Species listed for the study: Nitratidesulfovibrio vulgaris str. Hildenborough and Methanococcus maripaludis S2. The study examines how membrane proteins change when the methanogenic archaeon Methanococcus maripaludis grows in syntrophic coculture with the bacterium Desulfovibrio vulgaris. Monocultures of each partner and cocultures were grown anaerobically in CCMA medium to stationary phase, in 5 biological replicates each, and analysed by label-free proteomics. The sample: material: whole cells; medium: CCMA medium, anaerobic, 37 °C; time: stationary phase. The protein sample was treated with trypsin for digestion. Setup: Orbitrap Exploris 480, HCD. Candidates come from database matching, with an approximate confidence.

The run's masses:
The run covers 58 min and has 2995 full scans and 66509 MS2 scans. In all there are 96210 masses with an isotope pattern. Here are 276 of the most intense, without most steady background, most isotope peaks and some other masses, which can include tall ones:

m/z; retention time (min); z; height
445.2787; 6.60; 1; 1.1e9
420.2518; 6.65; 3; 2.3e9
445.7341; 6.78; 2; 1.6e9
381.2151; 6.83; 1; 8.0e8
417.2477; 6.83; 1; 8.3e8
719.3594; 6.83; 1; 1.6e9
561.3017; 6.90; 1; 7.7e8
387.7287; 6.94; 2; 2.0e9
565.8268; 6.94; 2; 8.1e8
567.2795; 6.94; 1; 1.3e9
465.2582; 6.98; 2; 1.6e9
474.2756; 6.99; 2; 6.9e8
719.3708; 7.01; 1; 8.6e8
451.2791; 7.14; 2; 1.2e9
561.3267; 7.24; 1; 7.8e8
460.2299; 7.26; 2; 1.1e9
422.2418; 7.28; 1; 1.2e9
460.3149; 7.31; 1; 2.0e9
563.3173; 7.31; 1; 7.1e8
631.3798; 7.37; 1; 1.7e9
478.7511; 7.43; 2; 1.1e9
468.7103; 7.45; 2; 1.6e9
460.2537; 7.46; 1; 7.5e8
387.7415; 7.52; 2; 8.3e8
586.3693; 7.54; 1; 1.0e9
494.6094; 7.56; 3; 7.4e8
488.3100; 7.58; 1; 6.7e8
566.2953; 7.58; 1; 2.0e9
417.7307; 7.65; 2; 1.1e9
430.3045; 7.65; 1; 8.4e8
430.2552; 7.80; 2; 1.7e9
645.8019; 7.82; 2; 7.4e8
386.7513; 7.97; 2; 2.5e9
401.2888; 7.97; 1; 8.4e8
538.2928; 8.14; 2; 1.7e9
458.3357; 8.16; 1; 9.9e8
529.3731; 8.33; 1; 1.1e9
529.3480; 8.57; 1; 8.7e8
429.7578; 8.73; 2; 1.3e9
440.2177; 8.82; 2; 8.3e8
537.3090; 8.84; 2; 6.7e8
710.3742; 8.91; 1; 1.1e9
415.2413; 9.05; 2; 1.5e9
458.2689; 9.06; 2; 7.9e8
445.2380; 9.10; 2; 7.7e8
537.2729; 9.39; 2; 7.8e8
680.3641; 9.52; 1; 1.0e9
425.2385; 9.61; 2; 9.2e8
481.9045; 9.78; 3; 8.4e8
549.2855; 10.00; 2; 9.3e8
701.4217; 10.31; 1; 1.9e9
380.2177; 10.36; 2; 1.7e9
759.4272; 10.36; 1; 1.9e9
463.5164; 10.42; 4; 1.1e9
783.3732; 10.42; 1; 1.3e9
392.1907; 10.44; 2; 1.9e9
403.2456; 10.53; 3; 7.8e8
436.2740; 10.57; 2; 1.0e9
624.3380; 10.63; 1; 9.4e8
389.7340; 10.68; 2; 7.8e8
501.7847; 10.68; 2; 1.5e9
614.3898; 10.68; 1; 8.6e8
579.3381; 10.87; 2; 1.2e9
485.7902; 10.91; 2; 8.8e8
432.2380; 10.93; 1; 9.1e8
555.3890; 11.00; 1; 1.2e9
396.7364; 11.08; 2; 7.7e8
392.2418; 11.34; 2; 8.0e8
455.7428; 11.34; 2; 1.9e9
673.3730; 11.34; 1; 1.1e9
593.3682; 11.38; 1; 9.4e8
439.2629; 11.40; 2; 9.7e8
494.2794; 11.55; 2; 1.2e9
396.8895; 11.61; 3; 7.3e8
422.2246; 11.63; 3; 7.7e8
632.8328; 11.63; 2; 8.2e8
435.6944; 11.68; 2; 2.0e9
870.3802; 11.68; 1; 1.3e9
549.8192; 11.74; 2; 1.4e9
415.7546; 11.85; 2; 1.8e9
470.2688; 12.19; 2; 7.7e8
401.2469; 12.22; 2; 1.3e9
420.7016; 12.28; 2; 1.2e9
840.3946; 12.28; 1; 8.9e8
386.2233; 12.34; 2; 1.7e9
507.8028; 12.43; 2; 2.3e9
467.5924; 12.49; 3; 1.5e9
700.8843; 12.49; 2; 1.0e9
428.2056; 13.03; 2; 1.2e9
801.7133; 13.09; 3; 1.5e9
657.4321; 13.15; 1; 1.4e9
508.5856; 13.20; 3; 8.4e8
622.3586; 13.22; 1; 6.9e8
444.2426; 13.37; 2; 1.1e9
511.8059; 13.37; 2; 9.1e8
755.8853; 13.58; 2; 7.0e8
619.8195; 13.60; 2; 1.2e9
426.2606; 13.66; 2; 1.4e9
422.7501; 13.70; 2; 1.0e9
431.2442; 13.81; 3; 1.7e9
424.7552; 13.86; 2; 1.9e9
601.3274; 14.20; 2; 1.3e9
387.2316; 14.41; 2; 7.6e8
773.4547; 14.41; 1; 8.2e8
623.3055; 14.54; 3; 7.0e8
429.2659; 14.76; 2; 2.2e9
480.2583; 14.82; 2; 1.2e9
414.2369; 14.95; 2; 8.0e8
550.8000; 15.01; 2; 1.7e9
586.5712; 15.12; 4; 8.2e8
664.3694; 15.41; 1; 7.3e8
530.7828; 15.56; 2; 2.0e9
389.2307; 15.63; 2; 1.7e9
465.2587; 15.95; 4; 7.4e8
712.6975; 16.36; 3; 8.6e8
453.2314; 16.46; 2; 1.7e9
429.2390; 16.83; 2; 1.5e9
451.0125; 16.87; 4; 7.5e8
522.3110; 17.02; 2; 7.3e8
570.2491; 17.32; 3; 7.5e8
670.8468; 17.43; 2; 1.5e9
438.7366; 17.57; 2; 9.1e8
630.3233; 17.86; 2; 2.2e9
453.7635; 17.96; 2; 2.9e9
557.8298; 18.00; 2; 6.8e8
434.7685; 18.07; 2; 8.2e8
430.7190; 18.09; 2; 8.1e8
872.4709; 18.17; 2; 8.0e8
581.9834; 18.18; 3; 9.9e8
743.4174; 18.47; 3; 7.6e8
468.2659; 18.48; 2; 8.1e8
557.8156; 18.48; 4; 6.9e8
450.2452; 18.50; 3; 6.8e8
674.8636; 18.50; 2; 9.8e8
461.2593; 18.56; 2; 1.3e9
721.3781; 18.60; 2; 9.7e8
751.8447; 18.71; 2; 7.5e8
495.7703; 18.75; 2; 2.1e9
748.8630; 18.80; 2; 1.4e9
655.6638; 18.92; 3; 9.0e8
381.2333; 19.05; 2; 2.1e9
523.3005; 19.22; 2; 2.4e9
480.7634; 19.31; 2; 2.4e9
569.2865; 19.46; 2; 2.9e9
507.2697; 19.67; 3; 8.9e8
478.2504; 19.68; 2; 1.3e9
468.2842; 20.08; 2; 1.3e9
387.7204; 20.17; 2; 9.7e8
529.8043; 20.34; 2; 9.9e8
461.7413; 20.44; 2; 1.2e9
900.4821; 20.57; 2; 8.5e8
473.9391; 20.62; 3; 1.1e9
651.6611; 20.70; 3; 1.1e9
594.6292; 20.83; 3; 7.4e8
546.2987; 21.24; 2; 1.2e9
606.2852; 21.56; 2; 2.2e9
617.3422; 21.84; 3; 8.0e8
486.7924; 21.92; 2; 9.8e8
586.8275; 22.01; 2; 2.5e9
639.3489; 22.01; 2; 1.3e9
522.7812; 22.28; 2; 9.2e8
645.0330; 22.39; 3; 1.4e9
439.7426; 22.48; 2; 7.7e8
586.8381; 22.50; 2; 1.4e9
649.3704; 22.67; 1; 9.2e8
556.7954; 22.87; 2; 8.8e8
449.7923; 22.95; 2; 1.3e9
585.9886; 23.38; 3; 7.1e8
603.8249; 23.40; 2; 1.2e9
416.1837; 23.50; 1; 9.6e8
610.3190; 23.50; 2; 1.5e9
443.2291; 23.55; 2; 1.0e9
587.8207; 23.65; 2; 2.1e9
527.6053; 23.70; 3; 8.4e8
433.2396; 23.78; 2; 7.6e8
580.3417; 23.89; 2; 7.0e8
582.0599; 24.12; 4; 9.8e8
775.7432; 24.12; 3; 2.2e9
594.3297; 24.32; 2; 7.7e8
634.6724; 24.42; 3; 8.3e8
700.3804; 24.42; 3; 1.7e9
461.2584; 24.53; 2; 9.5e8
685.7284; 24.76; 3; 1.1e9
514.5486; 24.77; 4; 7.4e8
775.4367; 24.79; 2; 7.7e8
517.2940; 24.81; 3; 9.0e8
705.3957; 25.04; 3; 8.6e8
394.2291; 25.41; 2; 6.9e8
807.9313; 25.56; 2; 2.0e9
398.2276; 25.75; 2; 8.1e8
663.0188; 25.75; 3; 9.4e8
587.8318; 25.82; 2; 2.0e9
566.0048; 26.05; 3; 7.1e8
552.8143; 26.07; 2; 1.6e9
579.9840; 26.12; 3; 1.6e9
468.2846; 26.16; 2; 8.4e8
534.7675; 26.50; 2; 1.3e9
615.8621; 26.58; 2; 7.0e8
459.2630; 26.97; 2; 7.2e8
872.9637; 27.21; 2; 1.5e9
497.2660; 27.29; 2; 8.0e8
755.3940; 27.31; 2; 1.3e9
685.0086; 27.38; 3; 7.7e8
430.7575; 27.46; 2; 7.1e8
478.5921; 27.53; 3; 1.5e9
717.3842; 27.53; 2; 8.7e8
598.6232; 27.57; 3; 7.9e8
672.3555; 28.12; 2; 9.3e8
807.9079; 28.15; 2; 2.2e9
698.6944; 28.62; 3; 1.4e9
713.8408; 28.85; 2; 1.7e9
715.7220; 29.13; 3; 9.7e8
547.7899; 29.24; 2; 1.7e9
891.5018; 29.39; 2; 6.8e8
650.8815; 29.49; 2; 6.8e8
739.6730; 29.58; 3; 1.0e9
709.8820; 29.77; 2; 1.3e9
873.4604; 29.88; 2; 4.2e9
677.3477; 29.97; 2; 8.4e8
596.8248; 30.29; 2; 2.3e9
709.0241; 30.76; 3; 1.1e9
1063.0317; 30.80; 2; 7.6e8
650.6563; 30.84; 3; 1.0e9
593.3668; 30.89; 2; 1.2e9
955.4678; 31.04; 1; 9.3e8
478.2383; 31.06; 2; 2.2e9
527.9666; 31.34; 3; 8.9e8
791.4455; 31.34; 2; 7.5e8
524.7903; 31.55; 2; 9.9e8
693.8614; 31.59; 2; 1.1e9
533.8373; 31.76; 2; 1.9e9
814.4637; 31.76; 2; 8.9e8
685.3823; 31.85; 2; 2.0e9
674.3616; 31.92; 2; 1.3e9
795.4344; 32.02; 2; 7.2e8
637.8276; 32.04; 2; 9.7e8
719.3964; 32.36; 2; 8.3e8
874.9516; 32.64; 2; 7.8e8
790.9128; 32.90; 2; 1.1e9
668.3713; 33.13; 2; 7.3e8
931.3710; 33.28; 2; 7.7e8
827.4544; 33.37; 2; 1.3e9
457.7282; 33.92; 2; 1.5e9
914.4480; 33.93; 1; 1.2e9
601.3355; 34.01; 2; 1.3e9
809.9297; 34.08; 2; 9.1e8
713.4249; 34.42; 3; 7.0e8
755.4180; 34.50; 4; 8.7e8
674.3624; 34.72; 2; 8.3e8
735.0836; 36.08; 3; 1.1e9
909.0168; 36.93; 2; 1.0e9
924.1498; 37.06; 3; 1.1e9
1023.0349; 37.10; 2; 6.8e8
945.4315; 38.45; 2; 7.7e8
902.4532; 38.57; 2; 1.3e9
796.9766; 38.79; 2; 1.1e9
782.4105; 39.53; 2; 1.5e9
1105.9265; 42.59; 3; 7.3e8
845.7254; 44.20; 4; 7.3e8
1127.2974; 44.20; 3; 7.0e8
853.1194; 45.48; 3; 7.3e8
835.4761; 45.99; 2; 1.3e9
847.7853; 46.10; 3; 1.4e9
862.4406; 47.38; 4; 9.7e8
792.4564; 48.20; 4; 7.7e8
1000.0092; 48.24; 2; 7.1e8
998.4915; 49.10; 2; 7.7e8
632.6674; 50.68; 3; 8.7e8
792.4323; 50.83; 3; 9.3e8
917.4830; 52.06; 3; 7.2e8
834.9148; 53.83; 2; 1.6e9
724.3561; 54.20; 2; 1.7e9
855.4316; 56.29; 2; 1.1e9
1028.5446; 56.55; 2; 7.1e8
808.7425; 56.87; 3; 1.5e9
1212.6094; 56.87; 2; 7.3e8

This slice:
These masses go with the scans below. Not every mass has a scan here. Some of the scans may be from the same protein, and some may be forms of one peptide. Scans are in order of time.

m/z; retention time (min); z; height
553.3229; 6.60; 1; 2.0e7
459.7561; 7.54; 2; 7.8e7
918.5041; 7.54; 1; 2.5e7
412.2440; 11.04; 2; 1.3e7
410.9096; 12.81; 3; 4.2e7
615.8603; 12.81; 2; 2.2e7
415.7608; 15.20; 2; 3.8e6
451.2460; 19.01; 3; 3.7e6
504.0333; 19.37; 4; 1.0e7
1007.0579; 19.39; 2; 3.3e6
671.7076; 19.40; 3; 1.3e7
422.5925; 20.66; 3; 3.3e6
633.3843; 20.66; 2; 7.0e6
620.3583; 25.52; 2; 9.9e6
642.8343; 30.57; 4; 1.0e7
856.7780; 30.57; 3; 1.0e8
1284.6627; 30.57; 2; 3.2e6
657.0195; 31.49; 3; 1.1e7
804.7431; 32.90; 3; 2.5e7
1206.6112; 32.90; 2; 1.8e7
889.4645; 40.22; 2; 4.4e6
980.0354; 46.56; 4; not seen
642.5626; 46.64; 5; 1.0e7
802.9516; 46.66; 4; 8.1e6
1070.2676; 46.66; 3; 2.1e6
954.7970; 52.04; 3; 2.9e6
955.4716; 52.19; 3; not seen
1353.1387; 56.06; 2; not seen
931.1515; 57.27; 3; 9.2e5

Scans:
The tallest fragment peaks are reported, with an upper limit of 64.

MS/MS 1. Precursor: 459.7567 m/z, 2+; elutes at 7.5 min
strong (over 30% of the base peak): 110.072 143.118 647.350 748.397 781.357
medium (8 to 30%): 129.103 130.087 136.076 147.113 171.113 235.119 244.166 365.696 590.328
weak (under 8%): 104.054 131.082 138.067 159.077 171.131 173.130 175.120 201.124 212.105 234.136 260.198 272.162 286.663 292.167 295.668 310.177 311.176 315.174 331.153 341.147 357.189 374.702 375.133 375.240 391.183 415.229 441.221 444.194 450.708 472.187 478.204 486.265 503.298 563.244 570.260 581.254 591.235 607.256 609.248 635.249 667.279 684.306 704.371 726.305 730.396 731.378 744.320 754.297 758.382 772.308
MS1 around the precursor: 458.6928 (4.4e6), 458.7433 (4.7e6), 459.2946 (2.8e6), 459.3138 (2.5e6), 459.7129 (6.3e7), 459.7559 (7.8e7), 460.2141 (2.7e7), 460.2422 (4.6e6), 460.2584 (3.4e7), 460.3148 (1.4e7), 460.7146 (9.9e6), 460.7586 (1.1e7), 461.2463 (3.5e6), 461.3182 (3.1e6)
Top candidate: AVTGSQTVR
Assignment confidence: 0.99
Other candidates: none
Fragment assignments:
ion	m/z
int. TG-CO	131.082
a2	143.118
int. TG	159.077
b2	171.113
int. VT-CO	173.130
y1	175.120
int. VT	201.124
a3	244.166
b3	272.162
y5-H2O 2+	286.663
y5 2+	295.668
b4-H2O	311.176
y6-H2O 2+	315.174
y7-H2O 2+	365.696
y7 2+	374.702
y3	375.240
y8-H2O 2+	415.229
y4-NH3	486.265
y4	503.298
y5	590.328
y6	647.350
y7-NH3	731.378
y7	748.397
Probably co-isolated: HPNEMYK, 2+, precursor 459.71. Ions: y1 147.113, b2 235.119, y2 310.177, y3 441.221, b4 478.204, y4 570.260, b5 609.248, y5 684.306, b6 772.308, y6 781.357

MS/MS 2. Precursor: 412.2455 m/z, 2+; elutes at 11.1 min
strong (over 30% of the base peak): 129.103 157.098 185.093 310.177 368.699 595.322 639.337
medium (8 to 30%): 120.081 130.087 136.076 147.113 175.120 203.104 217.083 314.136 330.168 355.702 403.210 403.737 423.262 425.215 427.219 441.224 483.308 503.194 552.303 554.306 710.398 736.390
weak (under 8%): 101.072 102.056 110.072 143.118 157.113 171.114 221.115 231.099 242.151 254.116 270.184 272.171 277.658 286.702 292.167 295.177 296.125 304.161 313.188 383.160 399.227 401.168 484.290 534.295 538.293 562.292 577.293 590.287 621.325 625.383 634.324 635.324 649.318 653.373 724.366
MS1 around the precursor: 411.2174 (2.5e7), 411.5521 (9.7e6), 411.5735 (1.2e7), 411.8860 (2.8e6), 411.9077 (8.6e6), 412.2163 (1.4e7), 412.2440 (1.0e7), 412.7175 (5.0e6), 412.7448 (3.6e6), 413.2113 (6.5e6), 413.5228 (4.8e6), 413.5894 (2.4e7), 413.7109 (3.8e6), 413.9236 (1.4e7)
Top candidate: LGVLHER
Assignment confidence: 0.90
Other candidates: none
Fragment assignments:
ion	m/z
E immonium	102.056
H immonium	110.072
a2	143.118
b2	171.114
y1	175.120
b3	270.184
y4 2+	277.658
y2	304.161
y6 2+	355.702
p-NH3 2+	403.737
y3	441.224
y4	554.306
y5	653.373
y6	710.398
Probably co-isolated: SPSEIYK, 2+, precursor 412.22. Ions: y1 147.113, b2 185.093, y2 310.177, b4 401.168, y3 423.262, y4 552.303, y5 639.337, y6 736.390

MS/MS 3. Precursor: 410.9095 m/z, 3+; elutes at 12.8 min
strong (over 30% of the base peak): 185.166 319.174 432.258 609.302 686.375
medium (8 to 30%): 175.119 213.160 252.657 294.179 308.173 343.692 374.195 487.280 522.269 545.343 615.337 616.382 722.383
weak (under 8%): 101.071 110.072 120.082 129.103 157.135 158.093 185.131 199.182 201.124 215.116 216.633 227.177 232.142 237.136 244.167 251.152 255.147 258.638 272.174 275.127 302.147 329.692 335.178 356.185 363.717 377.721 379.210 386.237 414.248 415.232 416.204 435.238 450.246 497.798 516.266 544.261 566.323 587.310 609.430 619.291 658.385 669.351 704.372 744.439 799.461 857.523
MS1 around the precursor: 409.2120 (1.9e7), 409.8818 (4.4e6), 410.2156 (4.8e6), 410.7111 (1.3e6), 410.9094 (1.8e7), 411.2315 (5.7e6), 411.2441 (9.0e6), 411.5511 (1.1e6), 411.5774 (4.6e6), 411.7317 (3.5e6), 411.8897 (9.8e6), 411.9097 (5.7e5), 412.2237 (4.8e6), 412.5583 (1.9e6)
Top candidate: VHHLQAIISGR
Assignment confidence: 0.99
Other candidates: none
Fragment assignments:
ion	m/z
Q immonium	101.071
H immonium	110.072
int. AI-CO	157.135
y1-NH3	158.093
y1	175.119
int. AI	185.131
int. II-CO	199.182
int. IS	201.124
y2-NH3	215.116
y4 2+	216.633
int. II	227.177
y2	232.142
b2	237.136
int. HL	251.152
int. HH	275.127
y3-NH3	302.147
b5 2+	308.173
y3	319.174
b6-NH3 2+	335.178
b6 2+	343.692
b3-H2O	356.185
y7-H2O 2+	363.717
b3	374.195
int. HLQ	379.210
y4-H2O	414.248
y4-NH3	415.232
y4	432.258
int. HLQA	450.246
b4	487.280
y9 2+	497.798
int. HHLQ	516.266
y5	545.343
y10 2+	566.323
b5	615.337
y6	616.382
a6	658.385
b6-NH3	669.351
b6	686.375
y7	744.439
b7	799.461
y8	857.523

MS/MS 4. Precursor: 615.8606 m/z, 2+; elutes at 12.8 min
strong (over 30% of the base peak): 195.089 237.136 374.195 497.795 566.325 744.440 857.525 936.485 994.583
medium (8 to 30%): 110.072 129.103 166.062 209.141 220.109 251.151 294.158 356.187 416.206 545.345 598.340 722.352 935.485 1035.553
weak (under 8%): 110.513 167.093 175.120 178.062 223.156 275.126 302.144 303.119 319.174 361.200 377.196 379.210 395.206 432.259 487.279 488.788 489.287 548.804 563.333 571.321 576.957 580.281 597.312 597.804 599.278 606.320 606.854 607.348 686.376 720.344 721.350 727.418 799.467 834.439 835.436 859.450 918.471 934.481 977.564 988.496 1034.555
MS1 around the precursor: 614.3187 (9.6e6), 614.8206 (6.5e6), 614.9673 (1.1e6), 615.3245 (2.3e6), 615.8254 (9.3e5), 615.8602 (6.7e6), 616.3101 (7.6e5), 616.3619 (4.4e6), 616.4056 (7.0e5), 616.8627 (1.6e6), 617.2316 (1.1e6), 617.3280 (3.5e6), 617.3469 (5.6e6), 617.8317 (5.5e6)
The same neutral mass as scan 3, in a different charge state and at about the same time. The peaks in common include that scan's y1, y3, y4, y5, y7, y8, y9 2+ and y10 2+.
Top candidate: VHHLQAIISGR
Assignment confidence: 0.99
Other candidates: none
Fragment assignments:
ion	m/z
H immonium	110.072
y1	175.120
a2	209.141
int. HL-CO	223.156
b2	237.136
int. HL	251.151
int. HH	275.126
y3-NH3	302.144
y3	319.174
b3-H2O	356.187
b3	374.195
int. HLQ	379.210
y4	432.259
b4	487.279
y9-H2O 2+	488.788
y9-NH3 2+	489.287
y9 2+	497.795
y5	545.345
y10 2+	566.325
p-H2O 2+	606.854
p-NH3 2+	607.348
b6	686.376
y7-NH3	727.418
y7	744.440
b7	799.467
y8	857.525
y9-NH3	977.564
y9	994.583

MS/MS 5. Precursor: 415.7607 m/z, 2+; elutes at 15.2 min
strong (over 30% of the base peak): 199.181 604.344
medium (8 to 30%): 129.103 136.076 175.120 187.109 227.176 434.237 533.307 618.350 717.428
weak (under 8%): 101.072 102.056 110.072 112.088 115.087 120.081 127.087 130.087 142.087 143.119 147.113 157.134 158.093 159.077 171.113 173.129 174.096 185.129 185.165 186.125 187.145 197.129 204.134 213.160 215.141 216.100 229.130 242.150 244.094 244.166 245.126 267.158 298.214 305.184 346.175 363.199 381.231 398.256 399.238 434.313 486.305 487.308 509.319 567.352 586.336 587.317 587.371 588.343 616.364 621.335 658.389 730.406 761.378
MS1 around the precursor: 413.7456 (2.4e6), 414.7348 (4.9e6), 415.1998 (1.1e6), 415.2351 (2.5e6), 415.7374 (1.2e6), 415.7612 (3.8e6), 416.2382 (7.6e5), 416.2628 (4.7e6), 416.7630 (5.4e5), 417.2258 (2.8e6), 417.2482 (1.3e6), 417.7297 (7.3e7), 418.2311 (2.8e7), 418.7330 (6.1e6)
Top candidate: LLAVATSR
Assignment confidence: 0.99
Other candidates: none
Fragment assignments:
ion	m/z
R-NH3 immonium	112.088
int. AV-CO	143.119
int. LA-CO	157.134
y1-NH3	158.093
int. AV	171.113
y1	175.120
int. LA	185.129
a2	199.181
b2	227.176
int. AVA	242.150
y2-NH3	245.126
y5 2+	267.158
b3	298.214
y3-NH3	346.175
y3	363.199
y4	434.237
y5	533.307
y6-H2O	586.336
y6-NH3	587.317
y6	604.344
y7	717.428

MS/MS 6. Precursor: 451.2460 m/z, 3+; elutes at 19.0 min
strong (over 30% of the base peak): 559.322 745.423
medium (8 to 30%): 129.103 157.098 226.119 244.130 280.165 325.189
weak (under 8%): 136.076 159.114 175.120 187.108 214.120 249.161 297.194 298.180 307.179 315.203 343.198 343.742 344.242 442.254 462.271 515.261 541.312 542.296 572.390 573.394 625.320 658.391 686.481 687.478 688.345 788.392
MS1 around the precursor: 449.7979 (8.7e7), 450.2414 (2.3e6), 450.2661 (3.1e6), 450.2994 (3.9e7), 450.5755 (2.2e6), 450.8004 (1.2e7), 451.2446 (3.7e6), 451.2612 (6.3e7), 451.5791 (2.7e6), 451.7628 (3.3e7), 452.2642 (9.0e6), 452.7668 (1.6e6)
Top candidate: LGYGPVLHPGEGR
Assignment confidence: 0.30
Other candidates: another sequence or form (prob. 0.70)
Fragment assignments:
ion	m/z
Y immonium	136.076
y1	175.120
y5	515.261
Probably co-isolated: GVSVPSISR, 2+, precursor 451.26. Ions: b2 157.098, b3 244.130, b4 343.198, y5 559.322, y6 658.391, y7 745.423

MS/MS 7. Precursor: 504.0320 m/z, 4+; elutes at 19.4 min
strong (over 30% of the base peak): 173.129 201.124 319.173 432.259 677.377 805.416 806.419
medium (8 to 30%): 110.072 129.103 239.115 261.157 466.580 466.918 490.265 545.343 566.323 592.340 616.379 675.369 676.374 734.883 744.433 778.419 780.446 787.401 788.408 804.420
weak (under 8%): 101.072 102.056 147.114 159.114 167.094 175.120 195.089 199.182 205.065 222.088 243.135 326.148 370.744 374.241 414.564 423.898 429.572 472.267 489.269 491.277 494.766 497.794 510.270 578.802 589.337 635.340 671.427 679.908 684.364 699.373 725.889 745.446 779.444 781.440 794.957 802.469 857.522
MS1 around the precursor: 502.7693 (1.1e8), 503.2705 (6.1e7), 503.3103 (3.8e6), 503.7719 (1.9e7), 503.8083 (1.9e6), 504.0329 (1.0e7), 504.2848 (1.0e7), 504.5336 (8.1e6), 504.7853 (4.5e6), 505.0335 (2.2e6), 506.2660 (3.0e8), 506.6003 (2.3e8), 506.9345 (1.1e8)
Relative to scan 3, the neutral mass is about 782.39 Da heavier. Shared peaks include that scan's y3, y4, y5, y6, y7, y8, y9 2+ and y10 2+. Moved by the same mass, divided by the ion's charge: that scan's b5 2+ to 699.373 (b12 2+ here), b6 2+ to 734.883 (b13 2+ here).
Top candidate: THSVTEKVHHLQAIISGR
Assignment confidence: 0.99
Other candidates: none
Fragment assignments:
ion	m/z
Q immonium	101.072
E immonium	102.056
H immonium	110.072
y1	175.120
b2	239.115
y3	319.173
b3	326.148
b11 3+	423.898
y4	432.259
b12 3+	466.580
b12 3+ isotope	466.918
b13 3+	490.265
y9 2+	497.794
b9 2+	510.270
y5	545.343
y10 2+	566.323
b10 2+	578.802
y16 3+	592.340
y6	616.379
b11 2+	635.340
y12 2+	679.908
b12 2+	699.373
b13-H2O 2+	725.889
b13 2+	734.883
y7	744.433
y14 2+	794.957
y8	857.522
Probably co-isolated: SLESVDLGGK, 2+, precursor 502.77. Ions: y1 147.114, b2 201.124, y3 261.157, y4 374.241, y5 489.269, y7 675.369

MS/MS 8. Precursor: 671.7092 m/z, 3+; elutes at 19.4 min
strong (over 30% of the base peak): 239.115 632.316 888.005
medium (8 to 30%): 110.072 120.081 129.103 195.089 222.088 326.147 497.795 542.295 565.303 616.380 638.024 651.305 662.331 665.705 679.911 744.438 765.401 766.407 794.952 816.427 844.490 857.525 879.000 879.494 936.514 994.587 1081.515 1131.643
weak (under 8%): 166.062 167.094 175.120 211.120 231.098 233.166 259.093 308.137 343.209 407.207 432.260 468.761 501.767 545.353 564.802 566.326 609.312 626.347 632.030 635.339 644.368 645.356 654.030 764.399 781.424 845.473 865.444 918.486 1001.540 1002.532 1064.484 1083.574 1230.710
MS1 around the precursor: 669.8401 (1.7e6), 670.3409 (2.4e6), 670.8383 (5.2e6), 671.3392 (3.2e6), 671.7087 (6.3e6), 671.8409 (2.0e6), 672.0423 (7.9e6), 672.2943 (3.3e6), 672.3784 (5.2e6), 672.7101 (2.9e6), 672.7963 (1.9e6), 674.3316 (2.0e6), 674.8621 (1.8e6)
The same neutral mass as scan 7, in a different charge state and at about the same time. Recurring here: scan 7's y4, y6, y7, y8, y9 2+, y10 2+, y12 2+ and y14 2+.
Top candidate: THSVTEKVHHLQAIISGR
Assignment confidence: 0.99
Other candidates: none
Fragment assignments:
ion	m/z
H immonium	110.072
y1	175.120
a2	211.120
int. TE	231.098
b2	239.115
b3-H2O	308.137
b3	326.147
b4-H2O	407.207
y4	432.260
y9 2+	497.795
y10 2+	566.326
y6	616.380
b11 2+	635.339
y17 3+	638.024
p-H2O 3+	665.705
y12 2+	679.911
y7	744.438
y14 2+	794.952
y15 2+	844.490
y8	857.525
b8-NH3	865.444
y16-H2O 2+	879.000
y16-NH3 2+	879.494
y16 2+	888.005
y9	994.587
y10	1131.643
y11	1230.710

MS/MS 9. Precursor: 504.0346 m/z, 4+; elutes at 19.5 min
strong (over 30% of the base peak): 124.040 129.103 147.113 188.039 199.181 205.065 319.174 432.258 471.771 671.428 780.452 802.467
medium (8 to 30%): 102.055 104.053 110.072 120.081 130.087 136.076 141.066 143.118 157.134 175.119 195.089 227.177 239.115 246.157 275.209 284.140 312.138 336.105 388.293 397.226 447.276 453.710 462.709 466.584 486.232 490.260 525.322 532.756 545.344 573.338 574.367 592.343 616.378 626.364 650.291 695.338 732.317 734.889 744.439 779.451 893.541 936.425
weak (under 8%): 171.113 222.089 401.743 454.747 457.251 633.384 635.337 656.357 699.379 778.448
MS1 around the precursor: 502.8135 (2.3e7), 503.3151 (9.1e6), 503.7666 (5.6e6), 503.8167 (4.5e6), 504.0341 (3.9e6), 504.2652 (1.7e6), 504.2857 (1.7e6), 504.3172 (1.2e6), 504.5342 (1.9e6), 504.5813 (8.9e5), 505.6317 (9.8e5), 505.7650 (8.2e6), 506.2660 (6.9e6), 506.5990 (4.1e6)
Same neutral mass as scan 8, at another charge and at about the same time. Recurring here: that scan's b2, b11 2+, y1, y4, y6 and y7.
Top candidate: THSVTEKVHHLQAIISGR
Assignment confidence: 0.90
Other candidates: none
Fragment assignments:
ion	m/z
E immonium	102.055
H immonium	110.072
y1	175.119
b2	239.115
y3	319.174
y4	432.258
b12 3+	466.584
b13 3+	490.260
y5	545.344
y16 3+	592.343
y6	616.378
b11 2+	635.337
b12 2+	699.379
b13 2+	734.889
y7	744.439
Probably co-isolated: GM[Oxidation]MPWLKK, 2+, precursor 503.77. Ions: y1 147.113, b2 205.065, y2 275.209, b3 336.105, y3 388.293, y5 671.428, y6 802.467

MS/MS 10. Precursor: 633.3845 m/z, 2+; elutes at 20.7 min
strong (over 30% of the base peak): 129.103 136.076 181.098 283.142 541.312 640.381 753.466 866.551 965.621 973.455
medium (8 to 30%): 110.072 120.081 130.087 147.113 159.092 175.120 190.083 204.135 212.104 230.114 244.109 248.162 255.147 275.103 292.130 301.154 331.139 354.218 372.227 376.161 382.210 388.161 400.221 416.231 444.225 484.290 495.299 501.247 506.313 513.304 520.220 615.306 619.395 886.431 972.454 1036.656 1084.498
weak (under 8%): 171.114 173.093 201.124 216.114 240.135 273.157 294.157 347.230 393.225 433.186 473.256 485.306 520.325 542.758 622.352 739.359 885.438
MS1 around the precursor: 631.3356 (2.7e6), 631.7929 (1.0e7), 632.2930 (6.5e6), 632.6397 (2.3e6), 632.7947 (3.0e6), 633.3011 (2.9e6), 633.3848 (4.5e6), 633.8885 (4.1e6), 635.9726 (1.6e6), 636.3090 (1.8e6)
Top candidate: AGTAVLLVGHVTK
Assignment confidence: 0.99
Other candidates: none
Fragment assignments:
ion	m/z
H immonium	110.072
y1-H2O	129.103
y1-NH3	130.087
y1	147.113
int. AV	171.114
int. TA	173.093
int. VT	201.124
b3-H2O	212.104
b3	230.114
y2	248.162
a4	273.157
b4-H2O	283.142
int. VGH	294.157
b4	301.154
y3	347.230
a5	372.227
b5-H2O	382.210
int. VGHV	393.225
b5	400.221
y4	484.290
b6-H2O	495.299
b6	513.304
y5	541.312
y6	640.381
y7	753.466
y8	866.551
y9	965.621
y10	1036.656

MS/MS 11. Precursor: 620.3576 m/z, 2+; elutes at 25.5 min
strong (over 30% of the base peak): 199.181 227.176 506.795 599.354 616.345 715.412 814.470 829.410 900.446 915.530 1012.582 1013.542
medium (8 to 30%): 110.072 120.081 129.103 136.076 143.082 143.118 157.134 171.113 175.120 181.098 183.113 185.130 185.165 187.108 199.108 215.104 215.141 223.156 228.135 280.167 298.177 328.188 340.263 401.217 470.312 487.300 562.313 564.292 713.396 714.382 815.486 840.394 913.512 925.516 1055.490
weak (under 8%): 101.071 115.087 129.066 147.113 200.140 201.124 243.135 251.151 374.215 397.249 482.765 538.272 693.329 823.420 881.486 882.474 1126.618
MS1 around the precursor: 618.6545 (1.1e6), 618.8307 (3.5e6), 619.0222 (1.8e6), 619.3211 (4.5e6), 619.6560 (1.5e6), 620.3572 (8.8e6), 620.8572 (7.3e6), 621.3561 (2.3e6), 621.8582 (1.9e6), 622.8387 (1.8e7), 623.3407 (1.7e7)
Top candidate: GAVPTVVELQAR
Assignment confidence: 0.99
Other candidates: none
Fragment assignments:
ion	m/z
a2	101.071
b2	129.066
y1	175.120
a3	200.140
b3	228.135
int. VPT-H2O	280.167
int. VPT	298.177
int. VVE	328.188
y3	374.215
int. VPTV	397.249
y4	487.300
y9 2+	506.795
y5	616.345
y6	715.412
y8	915.530
y9	1012.582

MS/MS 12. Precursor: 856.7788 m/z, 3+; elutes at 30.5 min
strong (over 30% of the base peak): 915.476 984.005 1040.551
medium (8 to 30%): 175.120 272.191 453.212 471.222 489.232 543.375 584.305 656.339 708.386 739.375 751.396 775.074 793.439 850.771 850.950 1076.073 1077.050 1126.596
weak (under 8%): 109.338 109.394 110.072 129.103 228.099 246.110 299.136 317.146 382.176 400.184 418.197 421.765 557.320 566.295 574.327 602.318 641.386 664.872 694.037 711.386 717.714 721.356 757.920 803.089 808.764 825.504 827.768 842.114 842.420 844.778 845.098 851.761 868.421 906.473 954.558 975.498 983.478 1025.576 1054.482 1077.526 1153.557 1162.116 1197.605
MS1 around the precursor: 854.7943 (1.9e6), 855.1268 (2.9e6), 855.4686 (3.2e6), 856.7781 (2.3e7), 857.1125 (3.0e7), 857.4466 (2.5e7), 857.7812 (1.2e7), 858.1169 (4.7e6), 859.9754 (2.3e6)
Top candidate: SGTATALHEDAVSGSAAAEALDLVRR
Assignment confidence: 0.99
Other candidates: none
Fragment assignments:
ion	m/z
H immonium	110.072
y1	175.120
b3-H2O	228.099
b3	246.110
y4 2+	272.191
b4-H2O	299.136
b4	317.146
b5-H2O	400.184
b5	418.197
y7 2+	421.765
b6-H2O	471.222
b6	489.232
y4	543.375
y10 2+	557.320
b7-H2O	584.305
b7	602.318
y13 2+	664.872
y14 2+	708.386
a8	711.386
b8	739.375
y15 2+	757.920
y23 3+	775.074
y16 2+	793.439
y7-NH3	825.504
y25 3+	827.768
p-H2O 3+	850.771
y17 2+	850.950
b9	868.421
y18-H2O 2+	906.473
y18 2+	915.476
y19-NH3 2+	975.498
y19 2+	984.005
y9-NH3	1025.576
y20 2+	1040.551
b11	1054.482
y21 2+	1076.073
y22 2+	1126.596
b12	1153.557
y23 2+	1162.116
b25 2+	1197.605

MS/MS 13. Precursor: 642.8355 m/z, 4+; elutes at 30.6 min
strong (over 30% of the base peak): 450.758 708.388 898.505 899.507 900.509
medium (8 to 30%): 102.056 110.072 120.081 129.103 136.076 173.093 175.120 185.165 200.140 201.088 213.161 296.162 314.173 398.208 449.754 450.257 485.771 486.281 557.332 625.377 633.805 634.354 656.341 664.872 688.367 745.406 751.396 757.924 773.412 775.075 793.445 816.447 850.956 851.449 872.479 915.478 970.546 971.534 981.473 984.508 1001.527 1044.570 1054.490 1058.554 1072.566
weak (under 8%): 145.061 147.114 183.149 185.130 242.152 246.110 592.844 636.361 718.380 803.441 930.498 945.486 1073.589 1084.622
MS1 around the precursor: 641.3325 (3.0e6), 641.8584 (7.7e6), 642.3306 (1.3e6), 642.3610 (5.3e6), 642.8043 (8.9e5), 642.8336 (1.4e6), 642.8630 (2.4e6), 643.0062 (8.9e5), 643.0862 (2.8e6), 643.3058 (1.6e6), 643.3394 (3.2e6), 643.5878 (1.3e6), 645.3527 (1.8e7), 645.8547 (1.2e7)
The same neutral mass as scan 12, at another charge and at about the same time. Shared peaks include that scan's y10 2+, y13 2+, y14 2+, y15 2+, y16 2+, y17 2+, y18 2+ and y23 3+.
Top candidate: SGTATALHEDAVSGSAAAEALDLVRR
Assignment confidence: 0.99
Other candidates: none
Fragment assignments:
ion	m/z
E immonium	102.056
H immonium	110.072
b2	145.061
y1	175.120
b3	246.110
int. EAL-H2O	296.162
int. EAL	314.173
y10 2+	557.332
y11 2+	592.844
y12 2+	636.361
y19 3+	656.341
y13 2+	664.872
y14 2+	708.388
y22 3+	751.396
y15 2+	757.924
y23 3+	775.075
y16 2+	793.445
y17 2+	850.956
y18 2+	915.478
b11	1054.490

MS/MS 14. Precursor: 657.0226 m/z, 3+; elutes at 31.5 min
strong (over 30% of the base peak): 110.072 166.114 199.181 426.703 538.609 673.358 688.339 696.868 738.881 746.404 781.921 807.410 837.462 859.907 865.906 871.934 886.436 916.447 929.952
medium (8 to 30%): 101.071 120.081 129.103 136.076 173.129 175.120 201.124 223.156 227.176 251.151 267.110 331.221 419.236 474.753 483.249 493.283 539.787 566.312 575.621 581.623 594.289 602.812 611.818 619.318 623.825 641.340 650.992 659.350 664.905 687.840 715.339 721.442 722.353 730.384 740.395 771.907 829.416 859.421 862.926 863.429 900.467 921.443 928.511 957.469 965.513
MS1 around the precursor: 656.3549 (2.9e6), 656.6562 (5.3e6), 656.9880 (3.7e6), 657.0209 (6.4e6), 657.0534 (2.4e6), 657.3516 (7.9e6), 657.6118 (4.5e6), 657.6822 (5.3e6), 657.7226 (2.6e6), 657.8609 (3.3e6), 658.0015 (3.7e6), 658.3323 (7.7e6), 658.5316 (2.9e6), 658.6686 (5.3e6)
Top candidate: LLEHMVDTVVSLEGDRR
Assignment confidence: 0.90
Other candidates: none
Fragment assignments:
ion	m/z
H immonium	110.072
y2 2+	166.114
y1	175.120
a2	199.181
b2	227.176
y2	331.221
b4	493.283
y14 3+	538.609
y10 2+	566.312
y15 3+	581.623
y16 3+	619.318
y11 2+	623.825
y12 2+	673.358
y13 2+	738.881
y14 2+	807.410
y15-H2O 2+	862.926
y15-H2O 2+ isotope	863.429
y15 2+	871.934

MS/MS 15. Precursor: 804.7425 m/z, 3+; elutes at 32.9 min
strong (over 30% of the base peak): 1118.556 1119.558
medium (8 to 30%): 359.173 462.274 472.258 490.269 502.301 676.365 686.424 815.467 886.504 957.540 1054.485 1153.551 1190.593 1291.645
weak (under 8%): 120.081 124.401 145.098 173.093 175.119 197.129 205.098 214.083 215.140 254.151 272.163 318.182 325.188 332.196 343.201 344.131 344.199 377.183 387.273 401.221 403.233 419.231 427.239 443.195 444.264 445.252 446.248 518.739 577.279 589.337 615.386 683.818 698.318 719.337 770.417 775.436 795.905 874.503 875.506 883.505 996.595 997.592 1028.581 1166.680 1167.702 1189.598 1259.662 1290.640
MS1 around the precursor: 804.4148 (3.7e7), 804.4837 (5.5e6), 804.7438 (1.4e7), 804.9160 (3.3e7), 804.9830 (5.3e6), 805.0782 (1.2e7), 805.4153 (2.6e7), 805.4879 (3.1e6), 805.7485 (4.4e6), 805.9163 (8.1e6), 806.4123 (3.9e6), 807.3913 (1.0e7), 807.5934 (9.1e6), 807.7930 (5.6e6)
Compared with scan 12, this peptide measures about 156.11 Da lighter. Shared peaks include scan 12's b11, b12 and y1. Shifted by that mass, divided by the ion's charge: scan 12's b25 2+ to 1119.558 (b24 2+ here), y4 to 387.273 (y3 here).
Top candidate: SGTATALHEDAVSGSAAAEALDLVR
Assignment confidence: 0.90
Other candidates: none
Fragment assignments:
ion	m/z
int. TA-CO	145.098
int. TA	173.093
y1	175.119
y3	387.273
y4	502.301
b11-H2O 2+	518.739
b12 2+	577.279
y5	615.386
b15-H2O 2+	683.818
y6	686.424
b16-H2O 2+	719.337
y7	815.467
y8	886.504
y9	957.540
y10	1028.581
b11	1054.485
b24 2+	1119.558
b12	1153.551
y13	1259.662

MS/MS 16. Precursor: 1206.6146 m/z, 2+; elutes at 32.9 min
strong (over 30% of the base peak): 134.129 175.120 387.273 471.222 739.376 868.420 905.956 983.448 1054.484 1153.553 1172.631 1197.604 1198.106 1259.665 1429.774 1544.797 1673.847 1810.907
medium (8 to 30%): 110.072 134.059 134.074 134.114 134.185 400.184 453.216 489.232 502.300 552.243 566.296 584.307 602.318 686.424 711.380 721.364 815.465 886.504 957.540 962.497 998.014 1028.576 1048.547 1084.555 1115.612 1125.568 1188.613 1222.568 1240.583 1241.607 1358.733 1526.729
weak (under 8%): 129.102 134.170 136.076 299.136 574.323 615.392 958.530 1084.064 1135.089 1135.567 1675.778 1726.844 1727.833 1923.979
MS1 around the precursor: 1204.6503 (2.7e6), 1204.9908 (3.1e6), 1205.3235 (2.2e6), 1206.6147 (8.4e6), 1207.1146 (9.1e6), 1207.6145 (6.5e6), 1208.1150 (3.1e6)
Same neutral mass as scan 15, at another charge and at about the same time. Recurring here: scan 15's y3, y4, y6, y7, y8, y9, y10 and y13.
Top candidate: SGTATALHEDAVSGSAAAEALDLVR
Assignment confidence: 0.99
Other candidates: none
Fragment assignments:
ion	m/z
H immonium	110.072
y1	175.120
b4-H2O	299.136
y3	387.273
b5-H2O	400.184
b6-H2O	471.222
b6	489.232
y4	502.300
a7	574.323
b7-H2O	584.307
b7	602.318
y6	686.424
a8	711.380
b8-H2O	721.364
b8	739.376
y7	815.465
b9	868.420
y8	886.504
y18 2+	905.956
y9	957.540
y19 2+	962.497
b10	983.448
y20 2+	998.014
y10	1028.576
y21 2+	1048.547
b11	1054.484
y22 2+	1084.064
y11	1115.612
y23-H2O 2+	1125.568
b12	1153.553
y12	1172.631
p-H2O 2+	1197.604
p-NH3 2+	1198.106
b13-H2O	1222.568
b13	1240.583
y13	1259.665
y14	1358.733
y15	1429.774
y16	1544.797
y17	1673.847
y18	1810.907
y19	1923.979

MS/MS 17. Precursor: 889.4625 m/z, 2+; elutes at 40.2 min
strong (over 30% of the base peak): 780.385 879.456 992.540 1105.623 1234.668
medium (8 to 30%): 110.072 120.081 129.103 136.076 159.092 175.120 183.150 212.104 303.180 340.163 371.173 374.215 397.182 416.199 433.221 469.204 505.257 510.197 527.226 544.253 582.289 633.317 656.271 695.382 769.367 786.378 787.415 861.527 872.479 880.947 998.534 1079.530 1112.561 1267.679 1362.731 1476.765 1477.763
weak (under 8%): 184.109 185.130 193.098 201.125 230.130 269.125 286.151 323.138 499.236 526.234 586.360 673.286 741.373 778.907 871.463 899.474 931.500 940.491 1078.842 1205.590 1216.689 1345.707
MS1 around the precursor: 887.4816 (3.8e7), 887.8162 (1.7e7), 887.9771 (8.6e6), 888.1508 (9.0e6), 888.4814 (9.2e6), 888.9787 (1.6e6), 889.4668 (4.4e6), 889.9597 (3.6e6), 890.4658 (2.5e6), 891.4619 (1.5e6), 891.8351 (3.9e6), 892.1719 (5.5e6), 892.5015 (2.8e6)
Top candidate: FGPNQELLVFQMAQR
Assignment confidence: 0.99
Other candidates: none
Fragment assignments:
ion	m/z
F immonium	120.081
y1	175.120
int. PN-CO	184.109
int. PN	212.104
int. GPN	269.125
y2-NH3	286.151
y2	303.180
int. PNQ	340.163
y3	374.215
int. GPNQ	397.182
b4	416.199
int. PNQE	469.204
y4	505.257
b5-NH3	527.226
b5	544.253
int. PNQEL	582.289
y5	633.317
b6-NH3	656.271
y13-NH3 2+	778.907
y6	780.385
b7	786.378
y13 2+	787.415
y7	879.456
p-NH3 2+	880.947
b8	899.474
y8	992.540
b9	998.534
y9	1105.623
y10	1234.668
y11-NH3	1345.707
y11	1362.731
y12	1476.765
y12 isotope	1477.763

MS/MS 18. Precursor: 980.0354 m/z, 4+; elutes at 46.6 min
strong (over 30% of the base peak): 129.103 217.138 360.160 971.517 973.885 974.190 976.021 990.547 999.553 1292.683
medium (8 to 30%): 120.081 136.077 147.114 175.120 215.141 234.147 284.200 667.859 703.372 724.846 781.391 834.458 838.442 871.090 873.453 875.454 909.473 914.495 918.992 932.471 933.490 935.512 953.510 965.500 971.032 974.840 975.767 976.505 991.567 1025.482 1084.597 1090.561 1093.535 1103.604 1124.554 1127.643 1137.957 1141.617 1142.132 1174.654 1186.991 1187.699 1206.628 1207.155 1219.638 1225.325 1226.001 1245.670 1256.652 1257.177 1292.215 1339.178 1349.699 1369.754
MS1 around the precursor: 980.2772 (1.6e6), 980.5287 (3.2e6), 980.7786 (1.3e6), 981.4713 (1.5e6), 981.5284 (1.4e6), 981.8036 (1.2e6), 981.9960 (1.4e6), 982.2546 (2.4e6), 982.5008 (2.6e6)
Top candidate: MIDFKSELEKIATENNLLDETIEIKPVNVNLESK
Assignment confidence: 0.90
Other candidates: none
Fragment assignments:
ion	m/z
F immonium	120.081
y1-H2O	129.103
y1	147.114
a2	217.138
y2	234.147
b3	360.160
b11 2+	667.859
b12 2+	703.372
b15 2+	875.454
y16 2+	914.495
y32 4+	918.992
b16 2+	932.471
y17 2+	971.032
p-NH3 4+	975.767
p-NH3 4+ isotope	976.021
y9	999.553
y19 2+	1084.597
b9	1093.535
y10	1127.643
y20 2+	1141.617
y22 2+	1256.652
b23 2+	1339.178
y12	1369.754

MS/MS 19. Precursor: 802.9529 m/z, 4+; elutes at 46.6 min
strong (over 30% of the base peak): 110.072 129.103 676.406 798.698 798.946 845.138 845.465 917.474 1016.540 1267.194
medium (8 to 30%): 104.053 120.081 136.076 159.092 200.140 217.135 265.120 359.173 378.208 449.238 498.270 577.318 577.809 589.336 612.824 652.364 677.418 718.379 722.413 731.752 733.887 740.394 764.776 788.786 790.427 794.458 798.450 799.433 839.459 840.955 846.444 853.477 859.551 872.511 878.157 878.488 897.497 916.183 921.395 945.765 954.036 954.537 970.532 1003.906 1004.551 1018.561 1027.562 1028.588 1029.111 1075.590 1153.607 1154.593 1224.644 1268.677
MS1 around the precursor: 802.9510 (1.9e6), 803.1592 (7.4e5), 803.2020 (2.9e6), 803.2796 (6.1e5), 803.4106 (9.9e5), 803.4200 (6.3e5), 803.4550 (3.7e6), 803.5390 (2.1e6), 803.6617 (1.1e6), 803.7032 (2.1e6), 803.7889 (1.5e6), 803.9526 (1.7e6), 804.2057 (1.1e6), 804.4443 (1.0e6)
Top candidate: KATYLVPGGGTKELLTILEAHVAQEIETAR
Assignment confidence: 0.99
Other candidates: none
Fragment assignments:
ion	m/z
H immonium	110.072
Y immonium	136.076
b2	200.140
int. TY	265.120
int. PGGGTK	498.270
y5	589.336
y11 2+	612.824
b6	676.406
y6	718.379
b21 3+	731.752
y13 2+	733.887
b22 3+	764.776
y14 2+	790.427
p-H2O 4+	798.450
p-NH3 4+	798.698
p-NH3 4+ isotope	798.946
y15 2+	840.955
y24 3+	845.138
y24 3+ isotope	845.465
y7	846.444
y25 3+	878.157
y25 3+ isotope	878.488
y16 2+	897.497
y8	917.474
y17 2+	954.036
y17 2+ isotope	954.537
y9	1016.540
y18 2+	1018.561
y29 3+	1027.562
b20 2+	1028.588
y10	1153.607
y11	1224.644
y24 2+	1267.194

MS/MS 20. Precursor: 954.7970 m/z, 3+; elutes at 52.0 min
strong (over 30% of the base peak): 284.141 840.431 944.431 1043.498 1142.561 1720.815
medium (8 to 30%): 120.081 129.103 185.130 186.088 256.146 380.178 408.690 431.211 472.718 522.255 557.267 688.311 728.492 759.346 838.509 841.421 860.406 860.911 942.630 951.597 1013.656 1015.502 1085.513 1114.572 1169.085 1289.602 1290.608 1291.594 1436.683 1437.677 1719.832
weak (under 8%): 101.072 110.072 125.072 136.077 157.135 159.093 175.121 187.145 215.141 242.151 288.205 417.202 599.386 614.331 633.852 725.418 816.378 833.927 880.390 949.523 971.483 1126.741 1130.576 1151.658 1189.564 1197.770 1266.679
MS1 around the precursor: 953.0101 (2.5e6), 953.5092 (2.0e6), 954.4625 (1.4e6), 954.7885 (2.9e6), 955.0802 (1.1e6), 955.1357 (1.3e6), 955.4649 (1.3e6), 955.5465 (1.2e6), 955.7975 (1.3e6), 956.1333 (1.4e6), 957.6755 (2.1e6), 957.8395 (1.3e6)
Top candidate: RGLDDMAGQVVPWFFGNMPEYYLR as its M+1 isotope
Assignment confidence: 0.99
Other candidates: none
Fragment assignments:
ion	m/z
Q immonium	101.072
F immonium	120.081
Y immonium	136.077
W immonium	159.093
y1	175.121
int. GQ	186.088
int. PW-CO	256.146
int. PW	284.141
y2	288.205
b7 2+	380.178
b8 2+	408.690
int. PWF	431.211
b9 2+	472.718
b10 2+	522.255
b5	557.267
y4	614.331
b6	688.311
b7	759.346
b8	816.378
y6	840.431
b15 2+	860.406
b15 2+ isotope	860.911
b9	944.431
y7	971.483
a10	1015.502
b10	1043.498
y8	1085.513
a11	1114.572
b11	1142.561
y10	1289.602
y10 isotope	1290.608
y11	1436.683
y11 isotope	1437.677
b15	1719.832

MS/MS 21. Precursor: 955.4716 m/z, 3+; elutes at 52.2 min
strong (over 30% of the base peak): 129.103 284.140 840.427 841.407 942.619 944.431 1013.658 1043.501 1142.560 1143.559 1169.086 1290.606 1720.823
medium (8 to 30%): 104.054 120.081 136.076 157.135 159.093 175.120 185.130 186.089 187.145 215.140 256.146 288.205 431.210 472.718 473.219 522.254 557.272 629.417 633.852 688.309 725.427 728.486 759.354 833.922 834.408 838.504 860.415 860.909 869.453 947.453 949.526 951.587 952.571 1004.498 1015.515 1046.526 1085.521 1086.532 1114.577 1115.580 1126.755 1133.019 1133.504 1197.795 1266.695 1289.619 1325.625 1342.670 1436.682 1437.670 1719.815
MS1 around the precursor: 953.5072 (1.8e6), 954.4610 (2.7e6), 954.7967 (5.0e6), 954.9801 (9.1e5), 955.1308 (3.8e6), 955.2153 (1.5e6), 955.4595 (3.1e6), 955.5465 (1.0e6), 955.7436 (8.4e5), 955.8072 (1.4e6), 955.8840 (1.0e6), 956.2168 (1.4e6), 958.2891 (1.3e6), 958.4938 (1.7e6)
Top candidate: RGLDDMAGQVVPWFFGNMPEYYLR as its M+3 isotope
Assignment confidence: 0.99
Other candidates: none
Fragment assignments:
ion	m/z
M immonium	104.054
F immonium	120.081
Y immonium	136.076
W immonium	159.093
y1	175.120
y2	288.205
int. PWF	431.210
b9 2+	472.718
b9 2+ isotope	473.219
b10 2+	522.254
b5	557.272
b6	688.309
b7	759.354
y6	840.427
b15 2+	860.415
b15 2+ isotope	860.909
b9	944.431
b10	1043.501
y8	1085.521
y8 isotope	1086.532
a11	1114.577
a11 isotope	1115.580
b11	1142.560
b11 isotope	1143.559
y10	1289.619
y11	1436.682
b15	1719.815
b15 isotope	1720.823

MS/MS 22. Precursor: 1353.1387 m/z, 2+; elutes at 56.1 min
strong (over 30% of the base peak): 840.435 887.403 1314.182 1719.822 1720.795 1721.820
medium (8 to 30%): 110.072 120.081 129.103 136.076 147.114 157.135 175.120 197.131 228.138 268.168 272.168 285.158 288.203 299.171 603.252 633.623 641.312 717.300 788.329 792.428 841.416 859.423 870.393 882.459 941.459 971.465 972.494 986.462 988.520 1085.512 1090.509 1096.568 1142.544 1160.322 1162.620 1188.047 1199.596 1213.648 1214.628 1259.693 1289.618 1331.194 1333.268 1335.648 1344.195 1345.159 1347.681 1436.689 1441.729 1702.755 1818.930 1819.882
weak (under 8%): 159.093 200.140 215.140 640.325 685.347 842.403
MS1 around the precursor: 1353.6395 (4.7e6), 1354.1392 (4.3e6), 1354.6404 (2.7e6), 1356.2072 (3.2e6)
Top candidate: GLDDMAGQVVPWFFGNMPEYYLR
Assignment confidence: 0.99
Other candidates: none
Fragment assignments:
ion	m/z
F immonium	120.081
Y immonium	136.076
W immonium	159.093
y1	175.120
int. GQV	285.158
y2	288.203
b6	603.252
b8	788.329
y6	840.435
b9-NH3	870.393
b9	887.403
y7	971.465
b10	986.462
y8	1085.512
y9	1142.544
y10	1289.618
y11	1436.689
y13-NH3	1702.755
y13	1719.822

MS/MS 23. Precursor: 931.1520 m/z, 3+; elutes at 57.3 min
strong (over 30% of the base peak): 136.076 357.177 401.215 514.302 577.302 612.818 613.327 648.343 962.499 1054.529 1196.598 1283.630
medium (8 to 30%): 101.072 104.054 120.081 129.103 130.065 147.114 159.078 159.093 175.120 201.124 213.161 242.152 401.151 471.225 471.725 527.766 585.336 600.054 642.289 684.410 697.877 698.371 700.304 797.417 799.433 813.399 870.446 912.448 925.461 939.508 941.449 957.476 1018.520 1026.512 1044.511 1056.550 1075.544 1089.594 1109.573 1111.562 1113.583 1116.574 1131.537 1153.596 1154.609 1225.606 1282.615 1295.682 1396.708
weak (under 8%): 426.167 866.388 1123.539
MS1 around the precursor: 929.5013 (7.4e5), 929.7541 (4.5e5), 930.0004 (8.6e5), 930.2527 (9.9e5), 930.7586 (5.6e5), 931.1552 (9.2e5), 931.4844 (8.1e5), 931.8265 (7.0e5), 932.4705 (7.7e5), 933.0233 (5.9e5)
Top candidate: LQDPGMDLALVAAVLSSFYDVALPER as its M+1 isotope
Assignment confidence: 0.99
Other candidates: none
Fragment assignments:
ion	m/z
Q immonium	101.072
M immonium	104.054
F immonium	120.081
Y immonium	136.076
y1	175.120
int. LS	201.124
int. LV	213.161
b2	242.152
b3	357.177
int. DPGM	401.151
y3	401.215
int. FYD	426.167
y4	514.302
y5	585.336
b6	642.289
y6	684.410
y7	799.433
b9	941.449
y8	962.499
b10	1054.529
y9	1109.573
b11	1153.596
b11 isotope	1154.609
y10	1196.598
y11	1283.630
b13	1295.682
y12	1396.708

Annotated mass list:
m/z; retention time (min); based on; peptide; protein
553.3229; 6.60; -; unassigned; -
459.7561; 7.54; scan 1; AVTGSQTVR; Glu/Leu/Phe/Val dehydrogenase family protein (Q72DG5)
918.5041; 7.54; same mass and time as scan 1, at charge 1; AVTGSQTVR; Glu/Leu/Phe/Val dehydrogenase family protein (Q72DG5)
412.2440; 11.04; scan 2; LGVLHER; radA
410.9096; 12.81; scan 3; VHHLQAIISGR; Glu/Leu/Phe/Val dehydrogenase family protein (Q72DG5)
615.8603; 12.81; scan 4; VHHLQAIISGR; Glu/Leu/Phe/Val dehydrogenase family protein (Q72DG5)
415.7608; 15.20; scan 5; LLAVATSR; radA
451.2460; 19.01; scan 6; LGYGPVLHPGEGR (only a guess); radA, if the peptide is right
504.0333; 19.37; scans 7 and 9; THSVTEKVHHLQAIISGR; Glu/Leu/Phe/Val dehydrogenase family protein (Q72DG5)
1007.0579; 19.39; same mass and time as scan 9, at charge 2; THSVTEKVHHLQAIISGR; Glu/Leu/Phe/Val dehydrogenase family protein (Q72DG5)
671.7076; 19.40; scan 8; THSVTEKVHHLQAIISGR; Glu/Leu/Phe/Val dehydrogenase family protein (Q72DG5)
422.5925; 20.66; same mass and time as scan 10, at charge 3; AGTAVLLVGHVTK; radA
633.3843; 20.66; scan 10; AGTAVLLVGHVTK; radA
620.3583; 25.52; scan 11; GAVPTVVELQAR; radA
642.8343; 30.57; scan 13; SGTATALHEDAVSGSAAAEALDLVRR; Glu/Leu/Phe/Val dehydrogenase family protein (Q72DG5)
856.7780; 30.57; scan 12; SGTATALHEDAVSGSAAAEALDLVRR; Glu/Leu/Phe/Val dehydrogenase family protein (Q72DG5)
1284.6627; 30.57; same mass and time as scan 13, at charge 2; SGTATALHEDAVSGSAAAEALDLVRR; Glu/Leu/Phe/Val dehydrogenase family protein (Q72DG5)
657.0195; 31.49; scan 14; LLEHMVDTVVSLEGDRR; radA
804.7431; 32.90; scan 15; SGTATALHEDAVSGSAAAEALDLVR; Glu/Leu/Phe/Val dehydrogenase family protein (Q72DG5)
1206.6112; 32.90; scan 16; SGTATALHEDAVSGSAAAEALDLVR; Glu/Leu/Phe/Val dehydrogenase family protein (Q72DG5)
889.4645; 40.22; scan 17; FGPNQELLVFQMAQR; radA
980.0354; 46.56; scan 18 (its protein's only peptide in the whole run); MIDFKSELEKIATENNLLDETIEIKPVNVNLESK; Putative heavy-metal chelation domain-containing protein (Q6LZW8) (rests on one peptide)
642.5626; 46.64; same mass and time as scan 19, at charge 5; KATYLVPGGGTKELLTILEAHVAQEIETAR; Glu/Leu/Phe/Val dehydrogenase family protein (Q72DG5)
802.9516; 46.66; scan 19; KATYLVPGGGTKELLTILEAHVAQEIETAR; Glu/Leu/Phe/Val dehydrogenase family protein (Q72DG5)
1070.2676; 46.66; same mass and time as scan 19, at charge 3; KATYLVPGGGTKELLTILEAHVAQEIETAR; Glu/Leu/Phe/Val dehydrogenase family protein (Q72DG5)
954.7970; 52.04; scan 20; RGLDDMAGQVVPWFFGNMPEYYLR as its M+1 isotope; Glu/Leu/Phe/Val dehydrogenase family protein (Q72DG5)
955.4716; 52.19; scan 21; RGLDDMAGQVVPWFFGNMPEYYLR as its M+3 isotope; Glu/Leu/Phe/Val dehydrogenase family protein (Q72DG5)
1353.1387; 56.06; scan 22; GLDDMAGQVVPWFFGNMPEYYLR; Glu/Leu/Phe/Val dehydrogenase family protein (Q72DG5)
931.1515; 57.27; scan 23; LQDPGMDLALVAAVLSSFYDVALPER as its M+1 isotope; radA

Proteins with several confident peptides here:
- Scans 1, 3, 4, 7, 8, 9, 12, 13, 15, 16, 19, 20, 21 and 22: 8 peptides of Glu/Leu/Phe/Val dehydrogenase family protein (DVU_0964, Q72DG5, Nitratidesulfovibrio vulgaris). These scans cover residues 7-82 and 90-119 of its 997 residues.
- Scans 2, 5, 10, 11, 14, 17 and 23: 7 peptides of DNA repair protein RadA (radA, Q72BP4, Nitratidesulfovibrio vulgaris). These scans cover residues 139-153, 207-219, 228-244, 257-271, 364-389 and 431-442 of its 456 residues. Scan 6 may belong here too.